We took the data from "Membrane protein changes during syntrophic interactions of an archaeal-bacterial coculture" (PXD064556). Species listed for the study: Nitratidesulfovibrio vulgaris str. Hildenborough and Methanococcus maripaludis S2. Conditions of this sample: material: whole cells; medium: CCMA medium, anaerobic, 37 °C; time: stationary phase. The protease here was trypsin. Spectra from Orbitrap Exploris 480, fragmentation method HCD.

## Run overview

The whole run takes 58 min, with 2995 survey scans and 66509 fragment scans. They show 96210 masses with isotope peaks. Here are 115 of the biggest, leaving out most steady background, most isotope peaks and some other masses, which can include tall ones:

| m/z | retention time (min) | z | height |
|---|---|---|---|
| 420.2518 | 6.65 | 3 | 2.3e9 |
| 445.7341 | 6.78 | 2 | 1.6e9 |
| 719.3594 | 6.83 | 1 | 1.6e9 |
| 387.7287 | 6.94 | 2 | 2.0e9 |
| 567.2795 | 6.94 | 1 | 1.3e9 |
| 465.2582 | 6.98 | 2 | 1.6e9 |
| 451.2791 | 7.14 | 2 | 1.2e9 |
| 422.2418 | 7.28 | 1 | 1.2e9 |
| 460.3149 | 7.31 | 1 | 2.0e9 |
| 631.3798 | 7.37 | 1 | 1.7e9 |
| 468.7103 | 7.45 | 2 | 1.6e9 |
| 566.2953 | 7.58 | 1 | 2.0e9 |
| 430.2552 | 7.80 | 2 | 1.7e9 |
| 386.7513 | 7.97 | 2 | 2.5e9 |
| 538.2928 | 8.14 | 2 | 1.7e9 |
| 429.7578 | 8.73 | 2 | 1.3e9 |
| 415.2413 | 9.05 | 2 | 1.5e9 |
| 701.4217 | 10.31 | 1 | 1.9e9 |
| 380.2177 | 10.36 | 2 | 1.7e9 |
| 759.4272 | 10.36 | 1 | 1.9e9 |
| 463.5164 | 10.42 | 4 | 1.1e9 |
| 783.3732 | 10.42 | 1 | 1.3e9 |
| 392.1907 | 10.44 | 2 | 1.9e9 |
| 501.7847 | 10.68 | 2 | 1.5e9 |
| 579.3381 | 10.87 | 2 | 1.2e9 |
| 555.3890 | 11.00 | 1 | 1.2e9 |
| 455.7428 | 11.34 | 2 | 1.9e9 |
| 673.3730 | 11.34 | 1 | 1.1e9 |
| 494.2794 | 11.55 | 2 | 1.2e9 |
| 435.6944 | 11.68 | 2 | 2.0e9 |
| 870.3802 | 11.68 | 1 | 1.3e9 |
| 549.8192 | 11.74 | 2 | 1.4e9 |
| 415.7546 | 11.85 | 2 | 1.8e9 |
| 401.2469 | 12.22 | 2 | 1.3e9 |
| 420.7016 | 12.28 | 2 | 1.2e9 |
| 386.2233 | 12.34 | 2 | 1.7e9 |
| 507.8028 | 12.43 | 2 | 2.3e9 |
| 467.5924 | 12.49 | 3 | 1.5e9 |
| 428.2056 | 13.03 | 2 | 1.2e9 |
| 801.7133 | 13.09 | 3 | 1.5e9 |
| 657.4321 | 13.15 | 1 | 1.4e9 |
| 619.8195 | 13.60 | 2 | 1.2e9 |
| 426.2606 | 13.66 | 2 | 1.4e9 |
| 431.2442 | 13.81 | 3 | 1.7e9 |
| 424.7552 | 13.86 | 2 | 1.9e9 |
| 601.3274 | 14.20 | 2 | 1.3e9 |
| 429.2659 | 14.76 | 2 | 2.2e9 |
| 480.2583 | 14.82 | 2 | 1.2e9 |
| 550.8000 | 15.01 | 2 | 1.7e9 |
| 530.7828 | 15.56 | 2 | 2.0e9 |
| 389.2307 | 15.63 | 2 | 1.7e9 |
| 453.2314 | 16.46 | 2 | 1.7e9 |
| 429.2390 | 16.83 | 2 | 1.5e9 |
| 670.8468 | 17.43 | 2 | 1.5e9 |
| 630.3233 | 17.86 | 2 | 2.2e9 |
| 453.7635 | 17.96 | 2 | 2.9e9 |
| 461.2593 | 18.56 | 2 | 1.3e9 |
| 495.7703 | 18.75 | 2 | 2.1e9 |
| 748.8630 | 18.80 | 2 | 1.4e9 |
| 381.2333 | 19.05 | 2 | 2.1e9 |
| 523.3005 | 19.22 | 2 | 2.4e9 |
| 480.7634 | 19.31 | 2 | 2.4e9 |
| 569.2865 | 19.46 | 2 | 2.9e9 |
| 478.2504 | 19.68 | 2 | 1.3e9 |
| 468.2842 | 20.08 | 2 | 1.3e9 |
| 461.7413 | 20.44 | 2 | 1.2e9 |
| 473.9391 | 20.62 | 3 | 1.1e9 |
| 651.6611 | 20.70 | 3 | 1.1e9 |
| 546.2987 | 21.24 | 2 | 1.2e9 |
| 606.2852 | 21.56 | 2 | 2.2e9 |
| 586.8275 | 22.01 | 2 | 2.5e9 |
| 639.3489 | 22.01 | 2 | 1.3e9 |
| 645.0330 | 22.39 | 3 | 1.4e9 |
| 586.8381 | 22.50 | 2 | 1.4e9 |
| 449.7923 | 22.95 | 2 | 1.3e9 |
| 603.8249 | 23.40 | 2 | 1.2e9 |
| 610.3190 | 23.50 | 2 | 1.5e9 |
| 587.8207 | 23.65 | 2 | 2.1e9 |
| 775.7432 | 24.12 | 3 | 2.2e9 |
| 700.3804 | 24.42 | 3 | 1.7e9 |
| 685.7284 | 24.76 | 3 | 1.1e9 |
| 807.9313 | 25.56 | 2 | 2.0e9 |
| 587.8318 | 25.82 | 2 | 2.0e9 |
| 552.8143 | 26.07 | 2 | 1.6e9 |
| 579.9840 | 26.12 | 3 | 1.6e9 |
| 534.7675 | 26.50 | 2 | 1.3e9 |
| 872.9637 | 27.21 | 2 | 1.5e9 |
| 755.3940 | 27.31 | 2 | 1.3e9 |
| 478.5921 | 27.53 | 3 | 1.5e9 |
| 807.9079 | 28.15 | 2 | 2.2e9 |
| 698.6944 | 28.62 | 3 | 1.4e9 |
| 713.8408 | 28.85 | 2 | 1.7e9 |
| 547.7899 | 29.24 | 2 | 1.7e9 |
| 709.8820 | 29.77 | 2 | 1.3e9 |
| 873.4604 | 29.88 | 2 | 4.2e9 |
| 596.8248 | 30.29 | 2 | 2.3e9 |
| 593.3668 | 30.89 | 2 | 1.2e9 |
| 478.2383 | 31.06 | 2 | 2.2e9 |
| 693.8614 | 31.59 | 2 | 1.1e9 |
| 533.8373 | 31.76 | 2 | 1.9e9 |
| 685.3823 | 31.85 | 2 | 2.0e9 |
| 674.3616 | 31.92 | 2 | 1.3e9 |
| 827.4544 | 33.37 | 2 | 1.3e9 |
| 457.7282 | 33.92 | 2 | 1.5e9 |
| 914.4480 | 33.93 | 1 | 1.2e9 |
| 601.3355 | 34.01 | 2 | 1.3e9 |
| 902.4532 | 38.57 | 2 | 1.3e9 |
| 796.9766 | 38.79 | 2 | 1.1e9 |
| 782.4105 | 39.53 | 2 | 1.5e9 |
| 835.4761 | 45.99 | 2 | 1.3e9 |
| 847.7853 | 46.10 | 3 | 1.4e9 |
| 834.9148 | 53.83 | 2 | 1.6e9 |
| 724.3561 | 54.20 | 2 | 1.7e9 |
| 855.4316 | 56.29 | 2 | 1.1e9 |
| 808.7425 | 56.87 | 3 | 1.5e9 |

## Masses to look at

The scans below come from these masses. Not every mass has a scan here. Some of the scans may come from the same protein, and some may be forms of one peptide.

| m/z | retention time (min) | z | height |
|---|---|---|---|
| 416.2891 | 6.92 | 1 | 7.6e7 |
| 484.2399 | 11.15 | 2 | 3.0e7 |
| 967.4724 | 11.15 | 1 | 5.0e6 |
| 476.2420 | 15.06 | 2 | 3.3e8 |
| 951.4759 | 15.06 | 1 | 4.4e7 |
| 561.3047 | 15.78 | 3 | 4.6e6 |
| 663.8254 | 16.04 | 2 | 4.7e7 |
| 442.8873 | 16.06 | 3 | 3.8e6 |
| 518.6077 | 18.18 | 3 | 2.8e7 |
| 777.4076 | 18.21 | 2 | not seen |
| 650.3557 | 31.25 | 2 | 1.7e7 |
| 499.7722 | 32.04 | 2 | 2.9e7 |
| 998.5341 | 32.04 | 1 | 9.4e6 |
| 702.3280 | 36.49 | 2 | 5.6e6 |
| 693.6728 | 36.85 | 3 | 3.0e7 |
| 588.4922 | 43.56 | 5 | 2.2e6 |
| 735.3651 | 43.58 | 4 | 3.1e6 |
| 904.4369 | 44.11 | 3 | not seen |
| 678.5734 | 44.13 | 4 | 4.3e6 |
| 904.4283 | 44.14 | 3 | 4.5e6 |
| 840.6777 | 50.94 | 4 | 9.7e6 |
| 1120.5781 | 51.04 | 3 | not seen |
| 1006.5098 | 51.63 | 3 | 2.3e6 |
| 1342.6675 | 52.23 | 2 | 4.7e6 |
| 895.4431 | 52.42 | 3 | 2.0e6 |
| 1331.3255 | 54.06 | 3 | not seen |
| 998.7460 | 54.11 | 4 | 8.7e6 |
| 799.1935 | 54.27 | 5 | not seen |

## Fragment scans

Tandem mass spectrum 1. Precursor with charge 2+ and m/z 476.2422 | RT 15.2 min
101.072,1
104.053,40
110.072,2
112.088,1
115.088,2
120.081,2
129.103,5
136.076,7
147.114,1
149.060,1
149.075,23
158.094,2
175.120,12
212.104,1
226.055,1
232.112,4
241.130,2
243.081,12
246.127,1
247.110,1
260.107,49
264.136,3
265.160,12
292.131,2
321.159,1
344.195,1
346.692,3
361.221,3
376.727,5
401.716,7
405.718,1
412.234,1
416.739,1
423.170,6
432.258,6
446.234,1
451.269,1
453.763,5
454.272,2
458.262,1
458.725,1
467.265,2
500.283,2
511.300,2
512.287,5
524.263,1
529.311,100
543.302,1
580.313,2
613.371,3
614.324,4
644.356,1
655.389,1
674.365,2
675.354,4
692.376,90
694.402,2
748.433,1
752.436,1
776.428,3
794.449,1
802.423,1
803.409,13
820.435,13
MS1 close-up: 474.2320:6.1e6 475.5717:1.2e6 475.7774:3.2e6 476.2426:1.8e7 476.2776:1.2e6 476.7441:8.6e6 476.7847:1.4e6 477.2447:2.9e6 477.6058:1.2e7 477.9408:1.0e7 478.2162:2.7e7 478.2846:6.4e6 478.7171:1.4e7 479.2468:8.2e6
Top candidate: MQYPASVR [firm]
From: F420-non-reducing hydrogenase vhu iron-sulfur subunit D (vhuD, Q6LWL3, Methanococcus maripaludis)
Fragment annotation:
529.31	y5
692.38	y6
260.11	b2
104.05	imm M
803.41	y7-NH3
820.44	y7
243.08	b2-NH3
265.16	y5++
175.12	y1
136.08	imm Y
401.72	y7-H2O++
432.26	y4
423.17	b3
512.29	y5-NH3
675.35	y6-NH3
232.11	a2
346.69	y6++
361.22	y3
264.14	internal-QY-CO
674.37	y6-H2O
158.09	y1-NH3
292.13	internal-QY
511.30	y5-H2O
344.20	y3-NH3
101.07	imm Q
112.09	imm R-NH3
802.42	y7-H2O

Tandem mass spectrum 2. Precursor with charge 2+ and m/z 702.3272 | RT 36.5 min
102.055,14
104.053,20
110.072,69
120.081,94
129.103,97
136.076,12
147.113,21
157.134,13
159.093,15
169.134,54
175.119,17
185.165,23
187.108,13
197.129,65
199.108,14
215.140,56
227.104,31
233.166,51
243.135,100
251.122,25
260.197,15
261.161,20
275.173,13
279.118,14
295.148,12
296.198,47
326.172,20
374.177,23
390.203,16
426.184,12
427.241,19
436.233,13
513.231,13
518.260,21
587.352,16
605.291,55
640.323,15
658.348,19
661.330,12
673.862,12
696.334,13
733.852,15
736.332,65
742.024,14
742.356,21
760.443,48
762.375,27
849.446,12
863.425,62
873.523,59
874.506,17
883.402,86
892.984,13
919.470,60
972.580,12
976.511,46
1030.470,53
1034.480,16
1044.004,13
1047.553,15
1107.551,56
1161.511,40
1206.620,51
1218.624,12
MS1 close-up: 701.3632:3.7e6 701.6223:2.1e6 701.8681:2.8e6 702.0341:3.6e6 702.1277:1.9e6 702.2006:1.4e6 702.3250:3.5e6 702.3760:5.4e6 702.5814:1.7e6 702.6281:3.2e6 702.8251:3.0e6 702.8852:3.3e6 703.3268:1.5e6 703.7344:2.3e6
Top candidate: LEMFFMSGADAGK [firm]
From: F420-non-reducing hydrogenase vhu iron-sulfur subunit D (vhuD, Q6LWL3, Methanococcus maripaludis)
Fragment annotation:
243.14	b2
129.10	y1-H2O
120.08	imm F
883.40	y9
736.33	y8
215.14	a2
605.29	y7
1030.47	y10
1161.51	y11
251.12	y6-NH3++
374.18	b3
147.11	y1
518.26	y6
104.05	imm M
390.20	y4
102.06	imm E
187.11	y2-NH3
275.17	y3
426.18	internal-MFF

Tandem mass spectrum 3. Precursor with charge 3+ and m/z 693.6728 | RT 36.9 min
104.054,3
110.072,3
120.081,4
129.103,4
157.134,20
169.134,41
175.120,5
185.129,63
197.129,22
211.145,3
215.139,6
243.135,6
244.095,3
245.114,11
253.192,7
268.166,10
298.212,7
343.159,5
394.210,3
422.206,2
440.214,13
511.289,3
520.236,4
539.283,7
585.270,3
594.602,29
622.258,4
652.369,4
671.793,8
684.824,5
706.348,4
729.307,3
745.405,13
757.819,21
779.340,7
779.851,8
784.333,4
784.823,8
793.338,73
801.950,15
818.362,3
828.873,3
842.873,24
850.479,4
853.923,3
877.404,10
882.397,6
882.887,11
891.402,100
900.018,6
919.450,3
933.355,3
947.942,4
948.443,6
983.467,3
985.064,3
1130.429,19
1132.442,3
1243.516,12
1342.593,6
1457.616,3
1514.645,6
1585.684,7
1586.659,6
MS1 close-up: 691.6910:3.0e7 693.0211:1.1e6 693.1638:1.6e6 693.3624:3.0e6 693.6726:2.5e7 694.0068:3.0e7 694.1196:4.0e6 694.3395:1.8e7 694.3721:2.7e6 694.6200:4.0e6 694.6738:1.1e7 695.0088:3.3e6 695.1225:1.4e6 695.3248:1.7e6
Top candidate: LEMFFMSGADAGKFTEAVK [tentative]
From: F420-non-reducing hydrogenase vhu iron-sulfur subunit D (vhuD, Q6LWL3, Methanococcus maripaludis), if the peptide is right
Fragment annotation:
243.14	b2
215.14	a2
120.08	imm F
129.10	y1-H2O
706.35	y14++
104.05	imm M
983.47	y18++

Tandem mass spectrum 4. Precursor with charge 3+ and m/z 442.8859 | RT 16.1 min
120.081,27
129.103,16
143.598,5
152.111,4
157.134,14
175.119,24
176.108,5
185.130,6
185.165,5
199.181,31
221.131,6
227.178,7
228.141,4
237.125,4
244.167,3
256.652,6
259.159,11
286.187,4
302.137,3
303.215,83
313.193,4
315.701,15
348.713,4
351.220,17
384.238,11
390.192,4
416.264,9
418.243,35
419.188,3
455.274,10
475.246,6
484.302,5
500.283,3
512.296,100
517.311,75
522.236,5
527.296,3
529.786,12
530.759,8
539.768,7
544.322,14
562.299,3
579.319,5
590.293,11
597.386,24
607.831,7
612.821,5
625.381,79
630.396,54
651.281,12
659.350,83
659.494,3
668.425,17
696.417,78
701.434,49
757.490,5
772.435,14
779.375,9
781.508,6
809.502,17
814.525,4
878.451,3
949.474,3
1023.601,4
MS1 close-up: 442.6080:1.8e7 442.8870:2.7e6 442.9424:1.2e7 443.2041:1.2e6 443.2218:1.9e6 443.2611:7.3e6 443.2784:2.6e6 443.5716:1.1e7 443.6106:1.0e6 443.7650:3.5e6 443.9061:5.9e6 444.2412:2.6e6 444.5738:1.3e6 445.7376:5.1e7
Top candidate: FTEAVKEMTDR [firm]
From: F420-non-reducing hydrogenase vhu iron-sulfur subunit D (vhuD, Q6LWL3, Methanococcus maripaludis)
Fragment annotation:
659.35	b6-NH3
120.08	imm F
175.12	y1
651.28	y5
590.29	y10++
779.38	y6
530.76	y9-H2O++
539.77	y9++
475.25	y8++
221.13	a2
522.24	y4
390.19	y6++
878.45	y7
949.47	y8
Likely co-fragmented peptide: RLNAGLAIVDKR, 3+, precursor 442.61. Ions: y2 303.22, b3 384.24, y3 418.24, b4 455.27, b5 512.30, y4 517.31, b6 625.38, y5 630.40, b7 696.42, y6 701.43, b8 809.50, y7 814.53, b10 1023.60

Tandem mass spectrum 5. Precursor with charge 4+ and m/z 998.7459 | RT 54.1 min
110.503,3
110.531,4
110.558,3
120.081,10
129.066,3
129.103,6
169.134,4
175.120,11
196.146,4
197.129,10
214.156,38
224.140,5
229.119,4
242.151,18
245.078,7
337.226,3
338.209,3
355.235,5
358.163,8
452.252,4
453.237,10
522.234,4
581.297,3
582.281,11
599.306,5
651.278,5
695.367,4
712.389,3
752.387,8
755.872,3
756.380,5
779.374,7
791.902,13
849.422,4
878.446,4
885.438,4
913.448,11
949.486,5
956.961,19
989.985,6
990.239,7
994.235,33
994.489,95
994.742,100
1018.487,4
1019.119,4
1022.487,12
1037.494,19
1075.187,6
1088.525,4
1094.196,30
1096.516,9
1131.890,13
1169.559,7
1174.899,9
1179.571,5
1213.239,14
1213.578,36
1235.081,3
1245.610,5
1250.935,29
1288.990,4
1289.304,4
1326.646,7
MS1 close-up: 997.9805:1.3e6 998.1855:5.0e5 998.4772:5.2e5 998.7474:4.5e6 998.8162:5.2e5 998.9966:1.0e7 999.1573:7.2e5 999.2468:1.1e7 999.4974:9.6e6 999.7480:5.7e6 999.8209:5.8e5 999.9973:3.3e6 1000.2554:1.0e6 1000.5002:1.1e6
Relative to scan 4, this peptide measures about 2665.32 Da heavier. Shared peaks include that scan's y1, y4, y5, y6, y7 and y8.
Top candidate: QILDELGIGGERLEMFFMSGADAGKFTEAVKEMTDR [firm]
From: F420-non-reducing hydrogenase vhu iron-sulfur subunit D (vhuD, Q6LWL3, Methanococcus maripaludis)
Fragment annotation:
994.74	p-NH3++++ isotope
994.49	p-NH3++++
214.16	a2
1213.58	y33+++ isotope
994.24	p-H2O++++
1094.20	y30+++
1250.94	y34+++
1037.49	y28+++
956.96	y18++
242.15	b2
1213.24	y33+++
791.90	y14++
1131.89	y31+++
1022.49	y19++
175.12	y1
913.45	y17++
582.28	b5-NH3
120.08	imm F
453.24	b4-NH3
1174.90	y32+++
358.16	internal-LDE
752.39	b7-NH3
1326.65	y11
1169.56	y21++
245.08	internal-DE
779.37	y6
1075.19	y29+++
1179.57	y10
599.31	b5
651.28	y5
355.24	b3
949.49	y8
756.38	y13++
224.14	b2-H2O
1018.49	y27+++
229.12	internal-LD
695.37	b6-NH3
849.42	y15++
452.25	b4-H2O
878.45	y7
522.23	y4
337.23	b3-H2O
338.21	b3-NH3
129.07	internal-GA
712.39	b6
1235.08	y22++
581.30	b5-H2O

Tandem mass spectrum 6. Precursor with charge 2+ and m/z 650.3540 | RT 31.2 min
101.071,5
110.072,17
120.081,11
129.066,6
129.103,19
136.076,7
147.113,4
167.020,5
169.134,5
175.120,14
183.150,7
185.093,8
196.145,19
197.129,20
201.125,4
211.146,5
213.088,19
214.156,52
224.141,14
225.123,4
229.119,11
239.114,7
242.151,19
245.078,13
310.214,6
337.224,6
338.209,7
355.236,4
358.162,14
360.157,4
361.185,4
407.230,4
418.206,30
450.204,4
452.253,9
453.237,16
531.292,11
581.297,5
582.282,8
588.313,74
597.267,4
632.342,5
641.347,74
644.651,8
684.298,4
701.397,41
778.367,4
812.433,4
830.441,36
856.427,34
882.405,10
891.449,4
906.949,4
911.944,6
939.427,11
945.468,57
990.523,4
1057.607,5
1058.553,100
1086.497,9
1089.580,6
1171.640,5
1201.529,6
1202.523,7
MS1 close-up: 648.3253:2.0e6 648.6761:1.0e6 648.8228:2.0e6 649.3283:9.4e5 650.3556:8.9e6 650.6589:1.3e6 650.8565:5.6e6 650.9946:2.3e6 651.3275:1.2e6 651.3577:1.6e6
Relative to scan 5, this peptide measures about 2692.26 Da lighter. Recurring here: that scan's b2, b3 and y1.
Top candidate: QILDELGIGGER [firm]
From: F420-non-reducing hydrogenase vhu iron-sulfur subunit D (vhuD, Q6LWL3, Methanococcus maripaludis)
Fragment annotation:
1058.55	y10
588.31	y6
641.35	p-H2O++
945.47	y9
214.16	a2
701.40	y7
830.44	y8
418.21	y4
242.15	b2
453.24	b4-NH3
358.16	internal-LDE
175.12	y1
224.14	b2-H2O
245.08	internal-DE
531.29	y5
229.12	internal-LD
452.25	b4-H2O
582.28	b5-NH3
338.21	b3-NH3
337.22	b3-H2O
1171.64	y11
581.30	b5-H2O
101.07	a1
812.43	y8-H2O
361.19	y3
355.24	b3
225.12	b2-NH3
201.13	internal-LD-CO

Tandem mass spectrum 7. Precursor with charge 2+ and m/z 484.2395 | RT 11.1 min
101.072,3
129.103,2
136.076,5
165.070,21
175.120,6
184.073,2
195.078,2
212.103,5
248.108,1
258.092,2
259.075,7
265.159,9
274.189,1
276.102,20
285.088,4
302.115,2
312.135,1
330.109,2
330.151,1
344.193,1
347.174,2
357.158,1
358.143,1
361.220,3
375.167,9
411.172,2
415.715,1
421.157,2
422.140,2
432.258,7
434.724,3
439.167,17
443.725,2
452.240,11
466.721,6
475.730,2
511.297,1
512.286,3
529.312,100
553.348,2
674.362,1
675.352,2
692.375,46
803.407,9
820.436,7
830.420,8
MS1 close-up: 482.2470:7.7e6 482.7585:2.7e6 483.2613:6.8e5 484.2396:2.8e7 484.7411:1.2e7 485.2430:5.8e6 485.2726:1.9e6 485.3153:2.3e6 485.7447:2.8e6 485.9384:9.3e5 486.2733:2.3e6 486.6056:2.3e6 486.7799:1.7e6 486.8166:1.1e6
Relative to scan 1, the neutral mass is about 15.99 Da heavier. The peaks in common include that scan's y1, y3, y4, y5, y5++, y6 and y7. Shifted by that mass: scan 1's b2 to 276.10, b3 to 439.17.
Top candidate: M(ox)QYPASVR [firm]
From: F420-non-reducing hydrogenase vhu iron-sulfur subunit D (vhuD, Q6LWL3, Methanococcus maripaludis)
Fragment annotation:
529.31	y5
692.38	y6
276.10	b2
439.17	b3
452.24	p-CH4SO++
375.17	b3-CH4SO
265.16	y5++
803.41	y7-NH3
820.44	y7
259.08	b2-NH3
432.26	y4
175.12	y1
136.08	imm Y
212.10	b2-CH4SO
361.22	y3
512.29	y5-NH3
101.07	imm Q
475.73	p-NH3++
675.35	y6-NH3
421.16	b3-H2O
258.09	b2-H2O
411.17	a3
422.14	b3-NH3
274.19	y2
511.30	y5-H2O
248.11	a2
344.19	y3-NH3
674.36	y6-H2O

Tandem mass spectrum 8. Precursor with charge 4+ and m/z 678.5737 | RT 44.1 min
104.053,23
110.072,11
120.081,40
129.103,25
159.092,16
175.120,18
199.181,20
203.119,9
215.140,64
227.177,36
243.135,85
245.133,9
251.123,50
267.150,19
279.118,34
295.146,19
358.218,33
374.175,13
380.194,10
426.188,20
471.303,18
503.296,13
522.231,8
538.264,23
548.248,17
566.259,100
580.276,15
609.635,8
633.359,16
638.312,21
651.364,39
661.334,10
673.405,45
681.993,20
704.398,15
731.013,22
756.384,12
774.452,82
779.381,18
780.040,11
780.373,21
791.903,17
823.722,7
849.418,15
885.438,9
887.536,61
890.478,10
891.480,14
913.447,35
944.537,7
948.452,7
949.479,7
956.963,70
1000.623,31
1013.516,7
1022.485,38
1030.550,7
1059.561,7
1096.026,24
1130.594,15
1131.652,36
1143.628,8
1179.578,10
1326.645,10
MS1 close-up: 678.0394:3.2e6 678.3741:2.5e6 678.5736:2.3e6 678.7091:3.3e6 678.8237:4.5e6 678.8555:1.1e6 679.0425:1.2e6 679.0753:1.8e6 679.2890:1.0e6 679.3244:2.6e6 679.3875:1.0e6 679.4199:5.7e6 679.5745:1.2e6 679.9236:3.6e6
Relative to scan 5, this peptide measures about 1280.69 Da lighter. Shared peaks include that scan's y10, y11, y13++, y14++, y15++, y17++, y18++ and y19++.
Top candidate: LEMFFMSGADAGKFTEAVKEMTDR [firm]
From: F420-non-reducing hydrogenase vhu iron-sulfur subunit D (vhuD, Q6LWL3, Methanococcus maripaludis)
Fragment annotation:
243.14	b2
956.96	y18++
215.14	a2
120.08	imm F
1022.49	y19++
913.45	y17++
1096.03	y20++
104.05	imm M
731.01	y20+++
638.31	y18+++
780.37	y21+++ isotope
681.99	y19+++
426.19	internal-MFF
779.38	y6
175.12	y1
791.90	y14++
849.42	y15++
374.18	b3
756.38	y13++
780.04	y21+++
1326.65	y11
1179.58	y10
522.23	y4
949.48	y8
823.72	y22+++
948.45	y18-NH3++
Likely co-fragmented peptide: LLMLLTGITNIR, 2+, precursor 679.42. Ions: b2 227.18, b3 358.22, b4 471.30, y4 503.30, y6 673.41, y7 774.45, y8 887.54, y9 1000.62

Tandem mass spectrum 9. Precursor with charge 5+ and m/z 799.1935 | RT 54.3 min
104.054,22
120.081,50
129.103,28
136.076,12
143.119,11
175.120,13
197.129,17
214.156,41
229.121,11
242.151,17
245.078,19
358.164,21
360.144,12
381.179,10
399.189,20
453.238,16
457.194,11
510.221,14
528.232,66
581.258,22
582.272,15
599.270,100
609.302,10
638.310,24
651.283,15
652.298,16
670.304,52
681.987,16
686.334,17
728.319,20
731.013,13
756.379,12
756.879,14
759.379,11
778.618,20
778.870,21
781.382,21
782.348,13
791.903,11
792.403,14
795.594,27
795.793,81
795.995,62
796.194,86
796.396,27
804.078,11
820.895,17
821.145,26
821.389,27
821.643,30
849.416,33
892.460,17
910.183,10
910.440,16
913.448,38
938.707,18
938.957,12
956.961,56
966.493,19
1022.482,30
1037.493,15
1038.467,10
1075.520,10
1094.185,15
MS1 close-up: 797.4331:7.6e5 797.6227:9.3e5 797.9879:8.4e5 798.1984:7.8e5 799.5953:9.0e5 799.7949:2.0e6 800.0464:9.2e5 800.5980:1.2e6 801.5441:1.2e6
Same neutral mass as scan 5, in a different charge state and at about the same time. Recurring here: that scan's y13++, y14++, y15++, y17++, y18++, y19++, y28+++ and y30+++.
Top candidate: QILDELGIGGERLEMFFMSGADAGKFTEAVKEMTDR [good]
From: F420-non-reducing hydrogenase vhu iron-sulfur subunit D (vhuD, Q6LWL3, Methanococcus maripaludis)
Fragment annotation:
796.19	p-NH3^5 2nd isotope
795.79	p-NH3^5
796.00	p-NH3^5 isotope
956.96	y18++
120.08	imm F
214.16	a2
913.45	y17++
849.42	y15++
1022.48	y19++
795.59	p-H2O^5
796.40	p-NH3^5 3rd isotope
638.31	y18+++
104.05	imm M
358.16	internal-LDE
245.08	internal-DE
966.49	b17-NH3++
242.15	b2
892.46	b16-H2O++
681.99	y19+++
453.24	b4-NH3
1094.19	y30+++
1037.49	y28+++
651.28	y5
792.40	y14++ isotope
756.88	y13++ isotope
175.12	y1
731.01	y20+++
756.38	y13++
791.90	y14++
229.12	internal-LD
1075.52	b19-NH3++
609.30	y17+++

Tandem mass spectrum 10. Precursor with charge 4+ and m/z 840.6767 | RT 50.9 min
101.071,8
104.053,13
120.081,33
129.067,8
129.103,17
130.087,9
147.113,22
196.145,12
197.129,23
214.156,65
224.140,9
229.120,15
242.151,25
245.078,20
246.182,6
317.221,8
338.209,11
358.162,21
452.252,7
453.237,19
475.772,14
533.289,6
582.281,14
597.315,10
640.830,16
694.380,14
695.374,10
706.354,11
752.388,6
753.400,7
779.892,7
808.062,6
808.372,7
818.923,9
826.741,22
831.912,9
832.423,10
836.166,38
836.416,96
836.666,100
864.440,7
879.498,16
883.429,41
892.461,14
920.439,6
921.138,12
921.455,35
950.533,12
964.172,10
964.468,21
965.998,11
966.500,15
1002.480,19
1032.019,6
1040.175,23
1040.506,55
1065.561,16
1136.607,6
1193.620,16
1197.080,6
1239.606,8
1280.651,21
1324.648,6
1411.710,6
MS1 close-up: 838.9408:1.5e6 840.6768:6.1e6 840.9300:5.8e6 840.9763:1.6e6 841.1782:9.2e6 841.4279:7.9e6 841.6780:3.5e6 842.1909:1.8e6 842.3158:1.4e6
Compared with scan 9, the neutral mass is about 632.25 Da lighter. The peaks in common include that scan's b2. Moved by the same mass, divided by the ion's charge: scan 9's y14++ to 475.77 (y9++ here), y15++ to 533.29 (y10++ here), y17++ to 597.32 (y12++ here), y18++ to 640.83 (y13++ here), y19++ to 706.35 (y14++ here).
Top candidate: QILDELGIGGERLEMFFMSGADAGKFTEAVK [firm]
From: F420-non-reducing hydrogenase vhu iron-sulfur subunit D (vhuD, Q6LWL3, Methanococcus maripaludis)
Fragment annotation:
836.67	p-NH3++++ isotope
836.42	p-NH3++++
214.16	a2
1040.51	b18++
883.43	y25+++
836.17	p-H2O++++
120.08	imm F
242.15	b2
1040.18	y29+++
147.11	y1
826.74	y23+++
358.16	internal-LDE
1280.65	y13
245.08	internal-DE
453.24	b4-NH3
1002.48	y28+++
129.10	y1-H2O
879.50	y8
1065.56	y10
1193.62	y12
640.83	y13++
229.12	internal-LD
966.50	b17-NH3++
694.38	y6
892.46	b16-H2O++
582.28	b5-NH3
475.77	y9++
104.05	imm M
950.53	y9
921.14	y26+++
706.35	y14++
966.00	b17-H2O++
338.21	b3-NH3
695.37	b6-NH3
597.32	y12++
224.14	b2-H2O
130.09	y1-NH3
818.92	b15-H2O++
1239.61	y23++
317.22	y3
129.07	internal-GA
101.07	a1
753.40	b14-H2O++
452.25	b4-H2O
864.44	y24+++
779.89	y15++
1197.08	b22-NH3++
246.18	y2
1411.71	y14
1136.61	y11
1032.02	b18-NH3++
752.39	b7-NH3
533.29	y10++
1324.65	y25++

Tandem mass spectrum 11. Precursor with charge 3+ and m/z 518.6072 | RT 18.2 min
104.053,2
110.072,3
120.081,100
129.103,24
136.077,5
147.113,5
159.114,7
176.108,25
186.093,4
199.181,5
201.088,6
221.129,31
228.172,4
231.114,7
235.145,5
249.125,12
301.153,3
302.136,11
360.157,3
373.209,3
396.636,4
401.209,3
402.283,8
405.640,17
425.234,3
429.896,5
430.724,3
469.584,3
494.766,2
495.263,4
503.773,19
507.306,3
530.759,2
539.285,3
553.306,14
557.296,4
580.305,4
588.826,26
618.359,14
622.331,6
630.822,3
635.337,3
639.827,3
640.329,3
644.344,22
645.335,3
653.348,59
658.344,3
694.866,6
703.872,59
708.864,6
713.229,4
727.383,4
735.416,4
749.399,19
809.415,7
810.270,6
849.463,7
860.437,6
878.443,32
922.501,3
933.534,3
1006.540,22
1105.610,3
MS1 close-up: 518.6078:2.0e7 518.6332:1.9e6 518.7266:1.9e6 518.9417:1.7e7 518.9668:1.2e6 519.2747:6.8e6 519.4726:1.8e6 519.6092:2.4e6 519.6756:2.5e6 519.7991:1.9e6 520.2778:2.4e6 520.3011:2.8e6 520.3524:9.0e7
Against scan 4, the neutral mass is about 227.16 Da heavier. Shifted by that mass, divided by the ion's charge: scan 4's y1 to 402.28 (y3 here), y4 to 749.40 (y6 here), y5 to 878.44 (y7 here), y6 to 1006.54 (y8 here), y6++ to 503.77 (y8++ here).
Top candidate: FTEAVKEMTDRVK [firm]
From: F420-non-reducing hydrogenase vhu iron-sulfur subunit D (vhuD, Q6LWL3, Methanococcus maripaludis)
Fragment annotation:
120.08	imm F
653.35	y11++
703.87	y12++
878.44	y7
221.13	a2
588.83	y10++
129.10	y1-H2O
1006.54	y8
644.34	y11-H2O++
503.77	y8++
749.40	y6
553.31	y9++
618.36	y5
249.13	b2
302.14	internal-TEA
402.28	y3
231.11	b2-H2O
694.87	y12-H2O++
201.09	internal-EA
860.44	y7-H2O
147.11	y1
228.17	y2-H2O
495.26	y8-NH3++
469.58	y12+++
1105.61	y9
360.16	b3-H2O
430.72	y7-H2O++
104.05	imm M
494.77	y8-H2O++

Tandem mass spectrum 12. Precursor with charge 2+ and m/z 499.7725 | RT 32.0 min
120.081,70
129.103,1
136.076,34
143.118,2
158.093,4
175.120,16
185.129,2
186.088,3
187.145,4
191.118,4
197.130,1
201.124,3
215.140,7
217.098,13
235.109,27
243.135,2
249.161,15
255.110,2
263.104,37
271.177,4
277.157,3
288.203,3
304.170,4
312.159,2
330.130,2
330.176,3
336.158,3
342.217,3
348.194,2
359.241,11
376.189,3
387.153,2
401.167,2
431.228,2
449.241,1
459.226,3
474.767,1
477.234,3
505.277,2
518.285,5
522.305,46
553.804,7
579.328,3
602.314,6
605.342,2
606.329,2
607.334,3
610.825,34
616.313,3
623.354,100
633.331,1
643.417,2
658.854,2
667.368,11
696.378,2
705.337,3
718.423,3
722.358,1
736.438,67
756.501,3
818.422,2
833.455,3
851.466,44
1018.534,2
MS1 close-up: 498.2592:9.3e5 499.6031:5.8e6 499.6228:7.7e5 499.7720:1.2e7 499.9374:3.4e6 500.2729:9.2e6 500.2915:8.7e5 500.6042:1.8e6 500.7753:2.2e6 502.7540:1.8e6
Top candidate: FDITYALR [firm]
From: F420-non-reducing hydrogenase vhu iron-sulfur subunit D (vhuD, Q6LWL3, Methanococcus maripaludis)
Fragment annotation:
623.35	y5
120.08	imm F
736.44	y6
522.31	y4
851.47	y7
263.10	b2
136.08	imm Y
235.11	a2
175.12	y1
359.24	y3
215.14	internal-IT
187.15	internal-IT-CO
271.18	y2-NH3
158.09	y1-NH3
342.22	y3-NH3
459.23	b4-H2O
376.19	b3
288.20	y2
718.42	y6-H2O
336.16	internal-TYA
477.23	b4
833.46	y7-H2O
605.34	y5-H2O
606.33	y5-NH3
505.28	y4-NH3
348.19	a3
185.13	internal-AL
449.24	a4
197.13	internal-IT-H2O

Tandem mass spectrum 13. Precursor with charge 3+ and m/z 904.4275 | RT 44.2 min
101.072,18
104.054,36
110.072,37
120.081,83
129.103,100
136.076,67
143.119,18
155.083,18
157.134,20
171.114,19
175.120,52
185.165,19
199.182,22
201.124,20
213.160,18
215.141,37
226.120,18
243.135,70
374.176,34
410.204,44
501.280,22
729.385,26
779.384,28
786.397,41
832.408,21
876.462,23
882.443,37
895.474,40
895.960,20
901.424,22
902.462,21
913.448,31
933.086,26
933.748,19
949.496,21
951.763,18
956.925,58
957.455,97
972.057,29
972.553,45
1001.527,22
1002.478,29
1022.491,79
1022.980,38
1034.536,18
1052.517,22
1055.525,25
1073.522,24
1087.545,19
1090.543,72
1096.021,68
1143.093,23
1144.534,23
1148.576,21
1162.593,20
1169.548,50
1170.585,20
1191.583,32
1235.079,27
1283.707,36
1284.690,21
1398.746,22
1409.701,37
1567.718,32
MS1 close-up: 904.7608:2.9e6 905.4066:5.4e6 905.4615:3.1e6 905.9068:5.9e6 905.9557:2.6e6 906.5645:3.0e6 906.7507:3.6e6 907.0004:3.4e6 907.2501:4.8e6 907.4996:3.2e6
The same neutral mass as scan 8, at another charge and at about the same time. The peaks in common include that scan's b2, b3, y1, y6, y8, y17++, y19++ and y20++.
Top candidate: LEMFFMSGADAGKFTEAVKEMTDR [good]
From: F420-non-reducing hydrogenase vhu iron-sulfur subunit D (vhuD, Q6LWL3, Methanococcus maripaludis)
Fragment annotation:
120.08	imm F
1022.49	y19++
243.14	b2
1096.02	y20++
175.12	y1
1169.55	y21++
215.14	a2
104.05	imm M
374.18	b3
913.45	y17++
779.38	y6
1235.08	y22++
949.50	y8

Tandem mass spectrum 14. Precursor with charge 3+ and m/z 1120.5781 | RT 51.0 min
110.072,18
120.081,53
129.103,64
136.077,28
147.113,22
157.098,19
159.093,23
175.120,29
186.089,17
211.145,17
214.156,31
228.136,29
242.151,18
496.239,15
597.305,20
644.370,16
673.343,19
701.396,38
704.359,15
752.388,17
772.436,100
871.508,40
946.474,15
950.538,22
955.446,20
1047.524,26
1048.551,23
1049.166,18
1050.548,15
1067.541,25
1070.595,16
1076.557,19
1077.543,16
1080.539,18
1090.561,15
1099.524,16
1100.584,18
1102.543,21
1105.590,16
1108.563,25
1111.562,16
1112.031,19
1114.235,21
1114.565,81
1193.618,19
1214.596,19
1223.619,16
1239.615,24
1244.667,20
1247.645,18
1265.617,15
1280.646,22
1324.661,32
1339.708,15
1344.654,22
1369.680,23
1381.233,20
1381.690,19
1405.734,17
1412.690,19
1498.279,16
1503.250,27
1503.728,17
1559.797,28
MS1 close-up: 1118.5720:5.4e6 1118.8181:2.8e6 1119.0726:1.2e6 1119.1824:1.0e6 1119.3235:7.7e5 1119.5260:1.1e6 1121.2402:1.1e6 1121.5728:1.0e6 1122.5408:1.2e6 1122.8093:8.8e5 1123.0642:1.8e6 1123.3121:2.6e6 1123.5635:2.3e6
The same neutral mass as scan 10, at another charge and at about the same time. Shared peaks include that scan's b2, y1, y9, y12, y12++, y13, y23++ and y25++.
Top candidate: QILDELGIGGERLEMFFMSGADAGKFTEAVK [good]
From: F420-non-reducing hydrogenase vhu iron-sulfur subunit D (vhuD, Q6LWL3, Methanococcus maripaludis)
Fragment annotation:
1114.57	p-H2O+++
129.10	y1-H2O
120.08	imm F
1324.66	y25++
214.16	a2
228.14	internal-GIG
1559.80	y29++
1503.25	y28++
1108.56	b11-NH3
1239.62	y23++
1048.55	y10-NH3
1280.65	y13
147.11	y1
950.54	y9
597.31	y12++
1193.62	y12
242.15	b2
752.39	b7-NH3

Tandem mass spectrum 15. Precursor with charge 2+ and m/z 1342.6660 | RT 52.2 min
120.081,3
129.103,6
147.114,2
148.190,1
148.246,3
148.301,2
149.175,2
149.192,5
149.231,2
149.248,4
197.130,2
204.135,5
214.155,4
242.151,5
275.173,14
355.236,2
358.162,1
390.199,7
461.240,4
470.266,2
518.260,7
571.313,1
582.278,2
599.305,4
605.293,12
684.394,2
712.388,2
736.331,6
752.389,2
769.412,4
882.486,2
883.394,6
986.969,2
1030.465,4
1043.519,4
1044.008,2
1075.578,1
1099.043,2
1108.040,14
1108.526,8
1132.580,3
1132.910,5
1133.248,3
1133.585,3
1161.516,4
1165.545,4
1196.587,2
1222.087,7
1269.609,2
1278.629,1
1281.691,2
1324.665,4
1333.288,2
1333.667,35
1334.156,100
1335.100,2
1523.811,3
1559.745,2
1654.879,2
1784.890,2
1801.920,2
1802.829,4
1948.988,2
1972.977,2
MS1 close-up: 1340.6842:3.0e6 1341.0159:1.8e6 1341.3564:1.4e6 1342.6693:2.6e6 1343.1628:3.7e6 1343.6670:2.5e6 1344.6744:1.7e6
Against scan 10, this peptide measures about 675.36 Da lighter. The peaks in common include scan 10's b2 and y1. Shifted by that mass: scan 10's y8 to 204.14 (y2 here), y9 to 275.17 (y3 here), y10 to 390.20 (y4 here), y11 to 461.24 (y5 here), y12 to 518.26 (y6 here).
Top candidate: QILDELGIGGERLEMFFMSGADAGK [firm]
From: F420-non-reducing hydrogenase vhu iron-sulfur subunit D (vhuD, Q6LWL3, Methanococcus maripaludis)
Fragment annotation:
1334.16	p-NH3++
1333.67	p-H2O++
1108.04	y21++
275.17	y3
605.29	y7
518.26	y6
390.20	y4
1222.09	y23++
736.33	y8
129.10	y1-H2O
883.39	y9
242.15	b2
204.14	y2
599.31	b5
769.41	b7
1161.52	y11
1165.55	y22++
1043.52	y20++
1802.83	y17
214.16	a2
1030.47	y10
461.24	y5
120.08	imm F
1523.81	b14
752.39	b7-NH3
712.39	b6
1196.59	b22-H2O++
582.28	b5-NH3
147.11	y1
882.49	b8
1784.89	b16-NH3
1948.99	b17
1654.88	b15
986.97	y19++
1559.75	y14
1099.04	y21-H2O++
1801.92	b16
470.27	b4
684.39	a6
1269.61	b24++
1281.69	b12
355.24	b3
358.16	internal-LDE
571.31	a5
1278.63	y24++

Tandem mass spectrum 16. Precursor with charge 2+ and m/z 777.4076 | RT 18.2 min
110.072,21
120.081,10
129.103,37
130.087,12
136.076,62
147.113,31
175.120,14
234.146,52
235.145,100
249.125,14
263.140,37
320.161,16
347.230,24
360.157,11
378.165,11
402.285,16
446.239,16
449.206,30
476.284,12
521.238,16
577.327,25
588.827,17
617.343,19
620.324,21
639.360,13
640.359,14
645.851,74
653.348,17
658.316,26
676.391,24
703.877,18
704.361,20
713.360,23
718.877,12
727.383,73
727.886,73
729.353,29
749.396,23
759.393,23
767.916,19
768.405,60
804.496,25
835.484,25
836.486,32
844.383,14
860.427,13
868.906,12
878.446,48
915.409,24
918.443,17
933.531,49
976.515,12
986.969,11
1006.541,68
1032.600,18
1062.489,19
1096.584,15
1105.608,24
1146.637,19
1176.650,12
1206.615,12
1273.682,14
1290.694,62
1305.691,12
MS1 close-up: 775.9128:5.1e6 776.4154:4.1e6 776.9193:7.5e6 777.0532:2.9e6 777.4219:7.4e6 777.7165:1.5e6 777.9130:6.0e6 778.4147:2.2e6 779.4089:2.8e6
Same neutral mass as scan 11, at another charge and at about the same time. Shared peaks include scan 11's y3, y6, y7, y8, y9, y10++, y11++ and y12++.
Top candidate: FTEAVKEMTDRVK [firm]
From: F420-non-reducing hydrogenase vhu iron-sulfur subunit D (vhuD, Q6LWL3, Methanococcus maripaludis)
Fragment annotation:
1006.54	y8
768.41	p-H2O++
878.45	y7
129.10	y1-H2O
147.11	y1
449.21	b4
1105.61	y9
749.40	y6
704.36	b12++
703.88	y12++
918.44	b8-H2O
653.35	y11++
588.83	y10++
402.29	y3
249.13	b2
860.43	y7-H2O
1176.65	y10
1305.69	y11
130.09	y1-NH3
378.17	b3
360.16	b3-H2O
120.08	imm F
Likely co-fragmented peptide: VGVTHVELHTGHFADAPDAAER, 3+, precursor 777.05. Ions: y1 175.12, y4 446.24, y6 658.32, y7 729.35, y8 844.38, y10 1062.49

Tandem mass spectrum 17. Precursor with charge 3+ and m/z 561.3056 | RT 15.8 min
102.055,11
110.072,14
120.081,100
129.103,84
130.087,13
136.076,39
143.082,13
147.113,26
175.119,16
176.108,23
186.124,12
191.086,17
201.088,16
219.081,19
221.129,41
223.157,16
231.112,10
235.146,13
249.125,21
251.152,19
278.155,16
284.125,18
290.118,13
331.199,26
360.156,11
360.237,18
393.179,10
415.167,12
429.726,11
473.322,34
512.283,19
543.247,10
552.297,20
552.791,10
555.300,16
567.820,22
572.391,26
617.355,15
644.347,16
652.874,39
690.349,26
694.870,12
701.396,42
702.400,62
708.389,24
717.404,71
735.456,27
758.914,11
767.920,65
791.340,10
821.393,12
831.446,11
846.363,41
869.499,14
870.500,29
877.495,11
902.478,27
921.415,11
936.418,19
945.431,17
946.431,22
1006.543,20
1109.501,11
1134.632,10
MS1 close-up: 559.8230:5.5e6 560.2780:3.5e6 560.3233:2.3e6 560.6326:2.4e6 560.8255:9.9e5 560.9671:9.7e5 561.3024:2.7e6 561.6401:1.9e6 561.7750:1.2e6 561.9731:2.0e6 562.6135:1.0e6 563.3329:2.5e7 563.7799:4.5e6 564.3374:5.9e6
Relative to scan 16, this peptide measures about 128.09 Da heavier. Shared peaks include scan 16's b2 and y1. Moved by the same mass, divided by the ion's charge: scan 16's y6 to 877.50 (y7 here), y7 to 1006.54 (y8 here), y8 to 1134.63 (y9 here), y10++ to 652.87 (y11++ here), y12++ to 767.92 (y13++ here).
Top candidate: FTEAVKEMTDRVKK [firm]
From: F420-non-reducing hydrogenase vhu iron-sulfur subunit D (vhuD, Q6LWL3, Methanococcus maripaludis)
Fragment annotation:
120.08	imm F
129.10	y1-H2O
767.92	y13++
221.13	a2
652.87	y11++
147.11	y1
708.39	y12-H2O++
567.82	y9++
249.13	b2
1006.54	y8
512.28	y13+++
555.30	p-H2O+++
617.36	y10++
130.09	y1-NH3
877.50	y7
360.16	b3-H2O
102.06	imm E
758.91	y13-H2O++
1134.63	y9
231.11	b2-H2O
Likely co-fragmented peptide: GKDMPFDPSK, 2+, precursor 561.27. Ions: b2 186.12, y3 331.20, y6 690.35, b7 791.34, y7 821.39, y8 936.42

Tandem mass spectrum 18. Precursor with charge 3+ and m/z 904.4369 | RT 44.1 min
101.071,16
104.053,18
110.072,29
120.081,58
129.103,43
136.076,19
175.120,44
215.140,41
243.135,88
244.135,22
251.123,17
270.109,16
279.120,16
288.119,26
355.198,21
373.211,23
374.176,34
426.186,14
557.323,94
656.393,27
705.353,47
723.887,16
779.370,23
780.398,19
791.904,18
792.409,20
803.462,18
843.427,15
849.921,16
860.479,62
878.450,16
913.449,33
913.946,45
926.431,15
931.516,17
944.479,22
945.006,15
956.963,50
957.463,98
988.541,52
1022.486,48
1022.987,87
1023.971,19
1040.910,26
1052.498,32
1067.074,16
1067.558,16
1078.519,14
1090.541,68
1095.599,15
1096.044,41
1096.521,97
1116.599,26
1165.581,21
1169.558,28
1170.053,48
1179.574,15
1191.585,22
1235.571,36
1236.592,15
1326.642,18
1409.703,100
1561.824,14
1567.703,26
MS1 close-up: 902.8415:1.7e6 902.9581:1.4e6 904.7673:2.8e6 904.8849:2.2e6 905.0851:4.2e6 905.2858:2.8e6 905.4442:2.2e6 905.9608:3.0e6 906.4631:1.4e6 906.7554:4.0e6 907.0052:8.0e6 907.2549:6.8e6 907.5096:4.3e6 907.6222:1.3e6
The same neutral mass as scan 8, at another charge and at about the same time. The peaks in common include that scan's y1, y6, y10, y11, y14++, y17++, y18++ and y19++.
Top candidate: LEMFFMSGADAGKFTEAVKEMTDR [good]
From: F420-non-reducing hydrogenase vhu iron-sulfur subunit D (vhuD, Q6LWL3, Methanococcus maripaludis)
Fragment annotation:
957.46	y18++ isotope
243.14	b2
1022.99	y19++ isotope
120.08	imm F
956.96	y18++
1170.05	y21++ isotope
1022.49	y19++
913.95	y17++ isotope
175.12	y1
215.14	a2
374.18	b3
913.45	y17++
1169.56	y21++
779.37	y6
792.41	y14++ isotope
1326.64	y11
791.90	y14++
104.05	imm M
878.45	y7
1179.57	y10
1078.52	y9
426.19	internal-MFF

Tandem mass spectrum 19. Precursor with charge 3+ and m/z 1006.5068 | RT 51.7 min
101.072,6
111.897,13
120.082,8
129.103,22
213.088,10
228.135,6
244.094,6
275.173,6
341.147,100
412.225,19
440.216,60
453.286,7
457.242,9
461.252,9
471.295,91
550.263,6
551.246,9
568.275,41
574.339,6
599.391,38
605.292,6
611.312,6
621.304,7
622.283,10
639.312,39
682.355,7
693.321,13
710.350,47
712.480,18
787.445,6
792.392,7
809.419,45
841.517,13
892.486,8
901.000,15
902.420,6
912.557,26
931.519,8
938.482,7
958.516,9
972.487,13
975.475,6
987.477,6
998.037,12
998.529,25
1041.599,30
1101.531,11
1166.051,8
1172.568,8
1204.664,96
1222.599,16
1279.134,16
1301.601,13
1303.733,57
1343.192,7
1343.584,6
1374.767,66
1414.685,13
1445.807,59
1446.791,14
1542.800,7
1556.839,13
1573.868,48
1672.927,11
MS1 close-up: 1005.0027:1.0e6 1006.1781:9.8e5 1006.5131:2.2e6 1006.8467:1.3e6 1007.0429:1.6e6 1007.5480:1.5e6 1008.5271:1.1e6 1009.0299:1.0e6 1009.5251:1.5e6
Top candidate: no reliable match

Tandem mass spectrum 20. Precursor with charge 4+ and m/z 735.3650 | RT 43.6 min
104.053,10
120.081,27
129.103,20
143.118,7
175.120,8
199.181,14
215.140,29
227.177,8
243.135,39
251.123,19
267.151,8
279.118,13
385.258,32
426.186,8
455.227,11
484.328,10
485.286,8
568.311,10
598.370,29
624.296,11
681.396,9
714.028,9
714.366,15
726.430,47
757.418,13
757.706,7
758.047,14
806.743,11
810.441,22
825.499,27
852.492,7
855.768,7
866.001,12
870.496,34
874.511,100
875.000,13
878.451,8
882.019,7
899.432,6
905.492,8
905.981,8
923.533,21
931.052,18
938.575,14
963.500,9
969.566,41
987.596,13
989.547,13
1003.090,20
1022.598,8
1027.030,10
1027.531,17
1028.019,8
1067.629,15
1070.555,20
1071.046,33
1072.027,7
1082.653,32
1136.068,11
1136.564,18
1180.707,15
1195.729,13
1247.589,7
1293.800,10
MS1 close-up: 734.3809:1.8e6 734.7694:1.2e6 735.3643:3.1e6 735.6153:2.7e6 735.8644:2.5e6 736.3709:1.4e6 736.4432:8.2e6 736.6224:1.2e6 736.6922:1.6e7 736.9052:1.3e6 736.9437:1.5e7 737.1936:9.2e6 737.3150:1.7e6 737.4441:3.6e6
Compared with scan 18, the neutral mass is about 227.14 Da heavier. Shared peaks include that scan's b2. Shifted by that mass, divided by the ion's charge: that scan's y14++ to 905.49 (y16++ here), y17++ to 1027.03 (y19++ here), y18++ to 1070.56 (y20++ here), y19++ to 1136.07 (y21++ here).
Top candidate: LEMFFMSGADAGKFTEAVKEMTDRVK [good]
From: F420-non-reducing hydrogenase vhu iron-sulfur subunit D (vhuD, Q6LWL3, Methanococcus maripaludis)
Fragment annotation:
243.14	b2
385.26	y3-NH3
215.14	a2
120.08	imm F
129.10	y1-H2O
1070.56	y20++
1136.56	y21++ isotope
1027.53	y19++ isotope
714.37	y20+++ isotope
758.05	y21+++ isotope
806.74	y22+++
1136.07	y21++
1027.03	y19++
104.05	imm M
714.03	y20+++
426.19	internal-MFF
878.45	y7
905.49	y16++
757.71	y21+++
855.77	y23+++
899.43	y24+++

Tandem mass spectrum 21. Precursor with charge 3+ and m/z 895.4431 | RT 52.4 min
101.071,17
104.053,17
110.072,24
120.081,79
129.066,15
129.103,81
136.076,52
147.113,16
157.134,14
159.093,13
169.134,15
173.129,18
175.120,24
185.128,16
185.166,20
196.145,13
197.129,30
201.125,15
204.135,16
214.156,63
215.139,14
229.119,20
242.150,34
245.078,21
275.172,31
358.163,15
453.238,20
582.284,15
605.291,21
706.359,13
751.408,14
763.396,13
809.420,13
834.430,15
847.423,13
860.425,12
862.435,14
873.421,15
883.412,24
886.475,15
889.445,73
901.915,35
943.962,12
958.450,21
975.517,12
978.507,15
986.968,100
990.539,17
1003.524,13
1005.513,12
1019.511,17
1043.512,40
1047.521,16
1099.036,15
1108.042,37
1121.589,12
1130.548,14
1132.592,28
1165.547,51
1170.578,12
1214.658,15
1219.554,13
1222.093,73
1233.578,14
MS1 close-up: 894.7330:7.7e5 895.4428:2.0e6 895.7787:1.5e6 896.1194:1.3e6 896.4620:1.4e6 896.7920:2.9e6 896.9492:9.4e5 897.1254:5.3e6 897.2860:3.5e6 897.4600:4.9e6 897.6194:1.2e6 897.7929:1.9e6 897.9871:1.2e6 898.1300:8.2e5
Same neutral mass as scan 15, in a different charge state and at about the same time. Shared peaks include that scan's y3, y7, y9, y19++, y20++, y21++, y22++ and y23++.
Top candidate: QILDELGIGGERLEMFFMSGADAGK [firm]
From: F420-non-reducing hydrogenase vhu iron-sulfur subunit D (vhuD, Q6LWL3, Methanococcus maripaludis)
Fragment annotation:
986.97	y19++
129.10	y1-H2O
120.08	imm F
1222.09	y23++
889.45	p-H2O+++
214.16	a2
1165.55	y22++
1043.51	y20++
1108.04	y21++
901.92	y17++
242.15	b2
275.17	y3
883.41	y9
958.45	y18++
245.08	internal-DE
605.29	y7
229.12	internal-LD
453.24	b4-NH3
101.07	a1
104.05	imm M
204.14	y2
147.11	y1
201.13	internal-LD-CO
358.16	internal-LDE
1099.04	y21-H2O++
129.07	internal-GA
582.28	b5-NH3
751.41	b7-H2O

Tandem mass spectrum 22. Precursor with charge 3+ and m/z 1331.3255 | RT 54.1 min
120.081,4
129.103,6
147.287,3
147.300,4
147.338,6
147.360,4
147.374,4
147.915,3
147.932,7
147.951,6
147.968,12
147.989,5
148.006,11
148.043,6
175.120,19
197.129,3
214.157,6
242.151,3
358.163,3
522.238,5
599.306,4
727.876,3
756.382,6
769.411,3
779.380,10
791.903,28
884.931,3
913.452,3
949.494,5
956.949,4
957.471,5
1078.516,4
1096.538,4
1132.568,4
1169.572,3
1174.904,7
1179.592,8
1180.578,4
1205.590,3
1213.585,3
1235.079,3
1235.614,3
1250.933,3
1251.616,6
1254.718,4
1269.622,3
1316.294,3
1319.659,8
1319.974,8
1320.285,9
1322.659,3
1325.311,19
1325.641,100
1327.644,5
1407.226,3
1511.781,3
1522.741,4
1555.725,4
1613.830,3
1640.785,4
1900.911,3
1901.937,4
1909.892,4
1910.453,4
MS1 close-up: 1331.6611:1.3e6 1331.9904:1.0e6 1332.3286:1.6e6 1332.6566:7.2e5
The same neutral mass as scan 5, at another charge and at about the same time. Recurring here: that scan's y10, y13++, y14++, y17++, y18++, y21++, y22++ and y34+++.
Top candidate: QILDELGIGGERLEMFFMSGADAGKFTEAVKEMTDR [good]
From: F420-non-reducing hydrogenase vhu iron-sulfur subunit D (vhuD, Q6LWL3, Methanococcus maripaludis)
Fragment annotation:
1325.64	p-NH3+++
791.90	y14++
1325.31	p-H2O+++
175.12	y1
779.38	y6
1179.59	y10
214.16	a2
756.38	y13++
949.49	y8
522.24	y4
1078.52	y9
599.31	b5
956.95	y18++
120.08	imm F
1640.79	y30++
1555.73	y28++
1900.91	b35-NH3++
884.93	y16++
1250.93	y34+++
727.88	y12++
769.41	b7
1205.59	b22++
242.15	b2
1511.78	y13
358.16	internal-LDE
1235.08	y22++
1169.57	y21++
1269.62	b24++
913.45	y17++

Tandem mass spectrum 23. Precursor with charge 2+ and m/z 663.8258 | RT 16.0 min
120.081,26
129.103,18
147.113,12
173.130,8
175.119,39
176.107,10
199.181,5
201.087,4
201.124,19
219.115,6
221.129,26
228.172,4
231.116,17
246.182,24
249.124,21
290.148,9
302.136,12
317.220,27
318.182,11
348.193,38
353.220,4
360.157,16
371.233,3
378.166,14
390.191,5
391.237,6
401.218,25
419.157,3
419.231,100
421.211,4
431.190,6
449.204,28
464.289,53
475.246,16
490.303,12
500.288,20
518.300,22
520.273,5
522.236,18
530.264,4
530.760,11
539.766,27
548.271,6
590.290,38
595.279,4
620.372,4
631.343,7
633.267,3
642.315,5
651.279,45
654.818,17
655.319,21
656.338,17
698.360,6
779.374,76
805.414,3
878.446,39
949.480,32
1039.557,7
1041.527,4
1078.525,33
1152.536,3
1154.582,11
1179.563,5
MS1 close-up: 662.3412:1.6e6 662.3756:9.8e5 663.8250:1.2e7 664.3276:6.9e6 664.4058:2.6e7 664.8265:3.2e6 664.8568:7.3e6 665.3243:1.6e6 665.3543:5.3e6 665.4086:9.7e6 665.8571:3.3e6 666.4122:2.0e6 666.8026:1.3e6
The same neutral mass as scan 4, in a different charge state and at about the same time. Shared peaks include scan 4's y5, y6, y6++, y7, y8, y8++, y9++ and y10++.
Top candidate: FTEAVKEMTDR [firm]
From: F420-non-reducing hydrogenase vhu iron-sulfur subunit D (vhuD, Q6LWL3, Methanococcus maripaludis)
Fragment annotation:
779.37	y6
651.28	y5
175.12	y1
878.45	y7
590.29	y10++
1078.53	y9
949.48	y8
449.20	b4
539.77	y9++
120.08	imm F
221.13	a2
655.32	p-H2O++ isotope
249.12	b2
522.24	y4
654.82	p-H2O++
231.12	b2-H2O
360.16	b3-H2O
475.25	y8++
378.17	b3
302.14	internal-TEA
530.76	y9-H2O++
290.15	y2
431.19	b4-H2O
548.27	b5
390.19	y6++
1179.56	y10
228.17	internal-VK
201.09	internal-EA
421.21	a4
530.26	b5-H2O
1152.54	b10
805.41	b7
633.27	y5-H2O

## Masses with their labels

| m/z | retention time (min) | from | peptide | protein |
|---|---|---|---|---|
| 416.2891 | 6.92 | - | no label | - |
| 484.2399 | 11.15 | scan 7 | M(ox)QYPASVR | vhuD |
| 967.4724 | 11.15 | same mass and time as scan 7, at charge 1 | M(ox)QYPASVR | vhuD |
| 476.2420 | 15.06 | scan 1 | MQYPASVR | vhuD |
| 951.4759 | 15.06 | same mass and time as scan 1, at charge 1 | MQYPASVR | vhuD |
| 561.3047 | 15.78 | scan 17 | FTEAVKEMTDRVKK | vhuD |
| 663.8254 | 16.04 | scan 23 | FTEAVKEMTDR | vhuD |
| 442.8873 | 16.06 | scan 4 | FTEAVKEMTDR | vhuD |
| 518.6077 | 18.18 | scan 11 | FTEAVKEMTDRVK | vhuD |
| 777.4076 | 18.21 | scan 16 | FTEAVKEMTDRVK | vhuD |
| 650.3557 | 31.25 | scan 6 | QILDELGIGGER | vhuD |
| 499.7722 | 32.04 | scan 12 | FDITYALR | vhuD |
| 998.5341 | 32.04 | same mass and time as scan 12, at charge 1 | FDITYALR | vhuD |
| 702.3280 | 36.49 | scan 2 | LEMFFMSGADAGK | vhuD |
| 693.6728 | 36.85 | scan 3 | LEMFFMSGADAGKFTEAVK (uncertain) | vhuD, if the peptide is right |
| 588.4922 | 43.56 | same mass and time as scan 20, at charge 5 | LEMFFMSGADAGKFTEAVKEMTDRVK | vhuD |
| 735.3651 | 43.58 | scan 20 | LEMFFMSGADAGKFTEAVKEMTDRVK | vhuD |
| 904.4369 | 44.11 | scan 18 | LEMFFMSGADAGKFTEAVKEMTDR | vhuD |
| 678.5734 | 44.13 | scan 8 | LEMFFMSGADAGKFTEAVKEMTDR | vhuD |
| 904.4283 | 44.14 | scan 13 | LEMFFMSGADAGKFTEAVKEMTDR | vhuD |
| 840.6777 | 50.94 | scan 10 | QILDELGIGGERLEMFFMSGADAGKFTEAVK | vhuD |
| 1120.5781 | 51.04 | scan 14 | QILDELGIGGERLEMFFMSGADAGKFTEAVK | vhuD |
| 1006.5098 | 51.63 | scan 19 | no label | - |
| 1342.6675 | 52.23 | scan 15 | QILDELGIGGERLEMFFMSGADAGK | vhuD |
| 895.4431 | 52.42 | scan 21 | QILDELGIGGERLEMFFMSGADAGK | vhuD |
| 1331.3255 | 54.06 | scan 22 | QILDELGIGGERLEMFFMSGADAGKFTEAVKEMTDR | vhuD |
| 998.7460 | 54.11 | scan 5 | QILDELGIGGERLEMFFMSGADAGKFTEAVKEMTDR | vhuD |
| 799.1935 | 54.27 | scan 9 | QILDELGIGGERLEMFFMSGADAGKFTEAVKEMTDR | vhuD |

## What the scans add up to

- Scans 1, 2, 4, 5, 6, 7, 8, 9, 10, 11, 12, 13, 14, 15, 16, 17, 18, 20, 21, 22 and 23: 12 peptides of F420-non-reducing hydrogenase vhu iron-sulfur subunit D (vhuD, Q6LWL3, Methanococcus maripaludis). These scans cover residues 27-34, 44-51 and 88-126 of its 134 residues. Scan 3 may belong here too.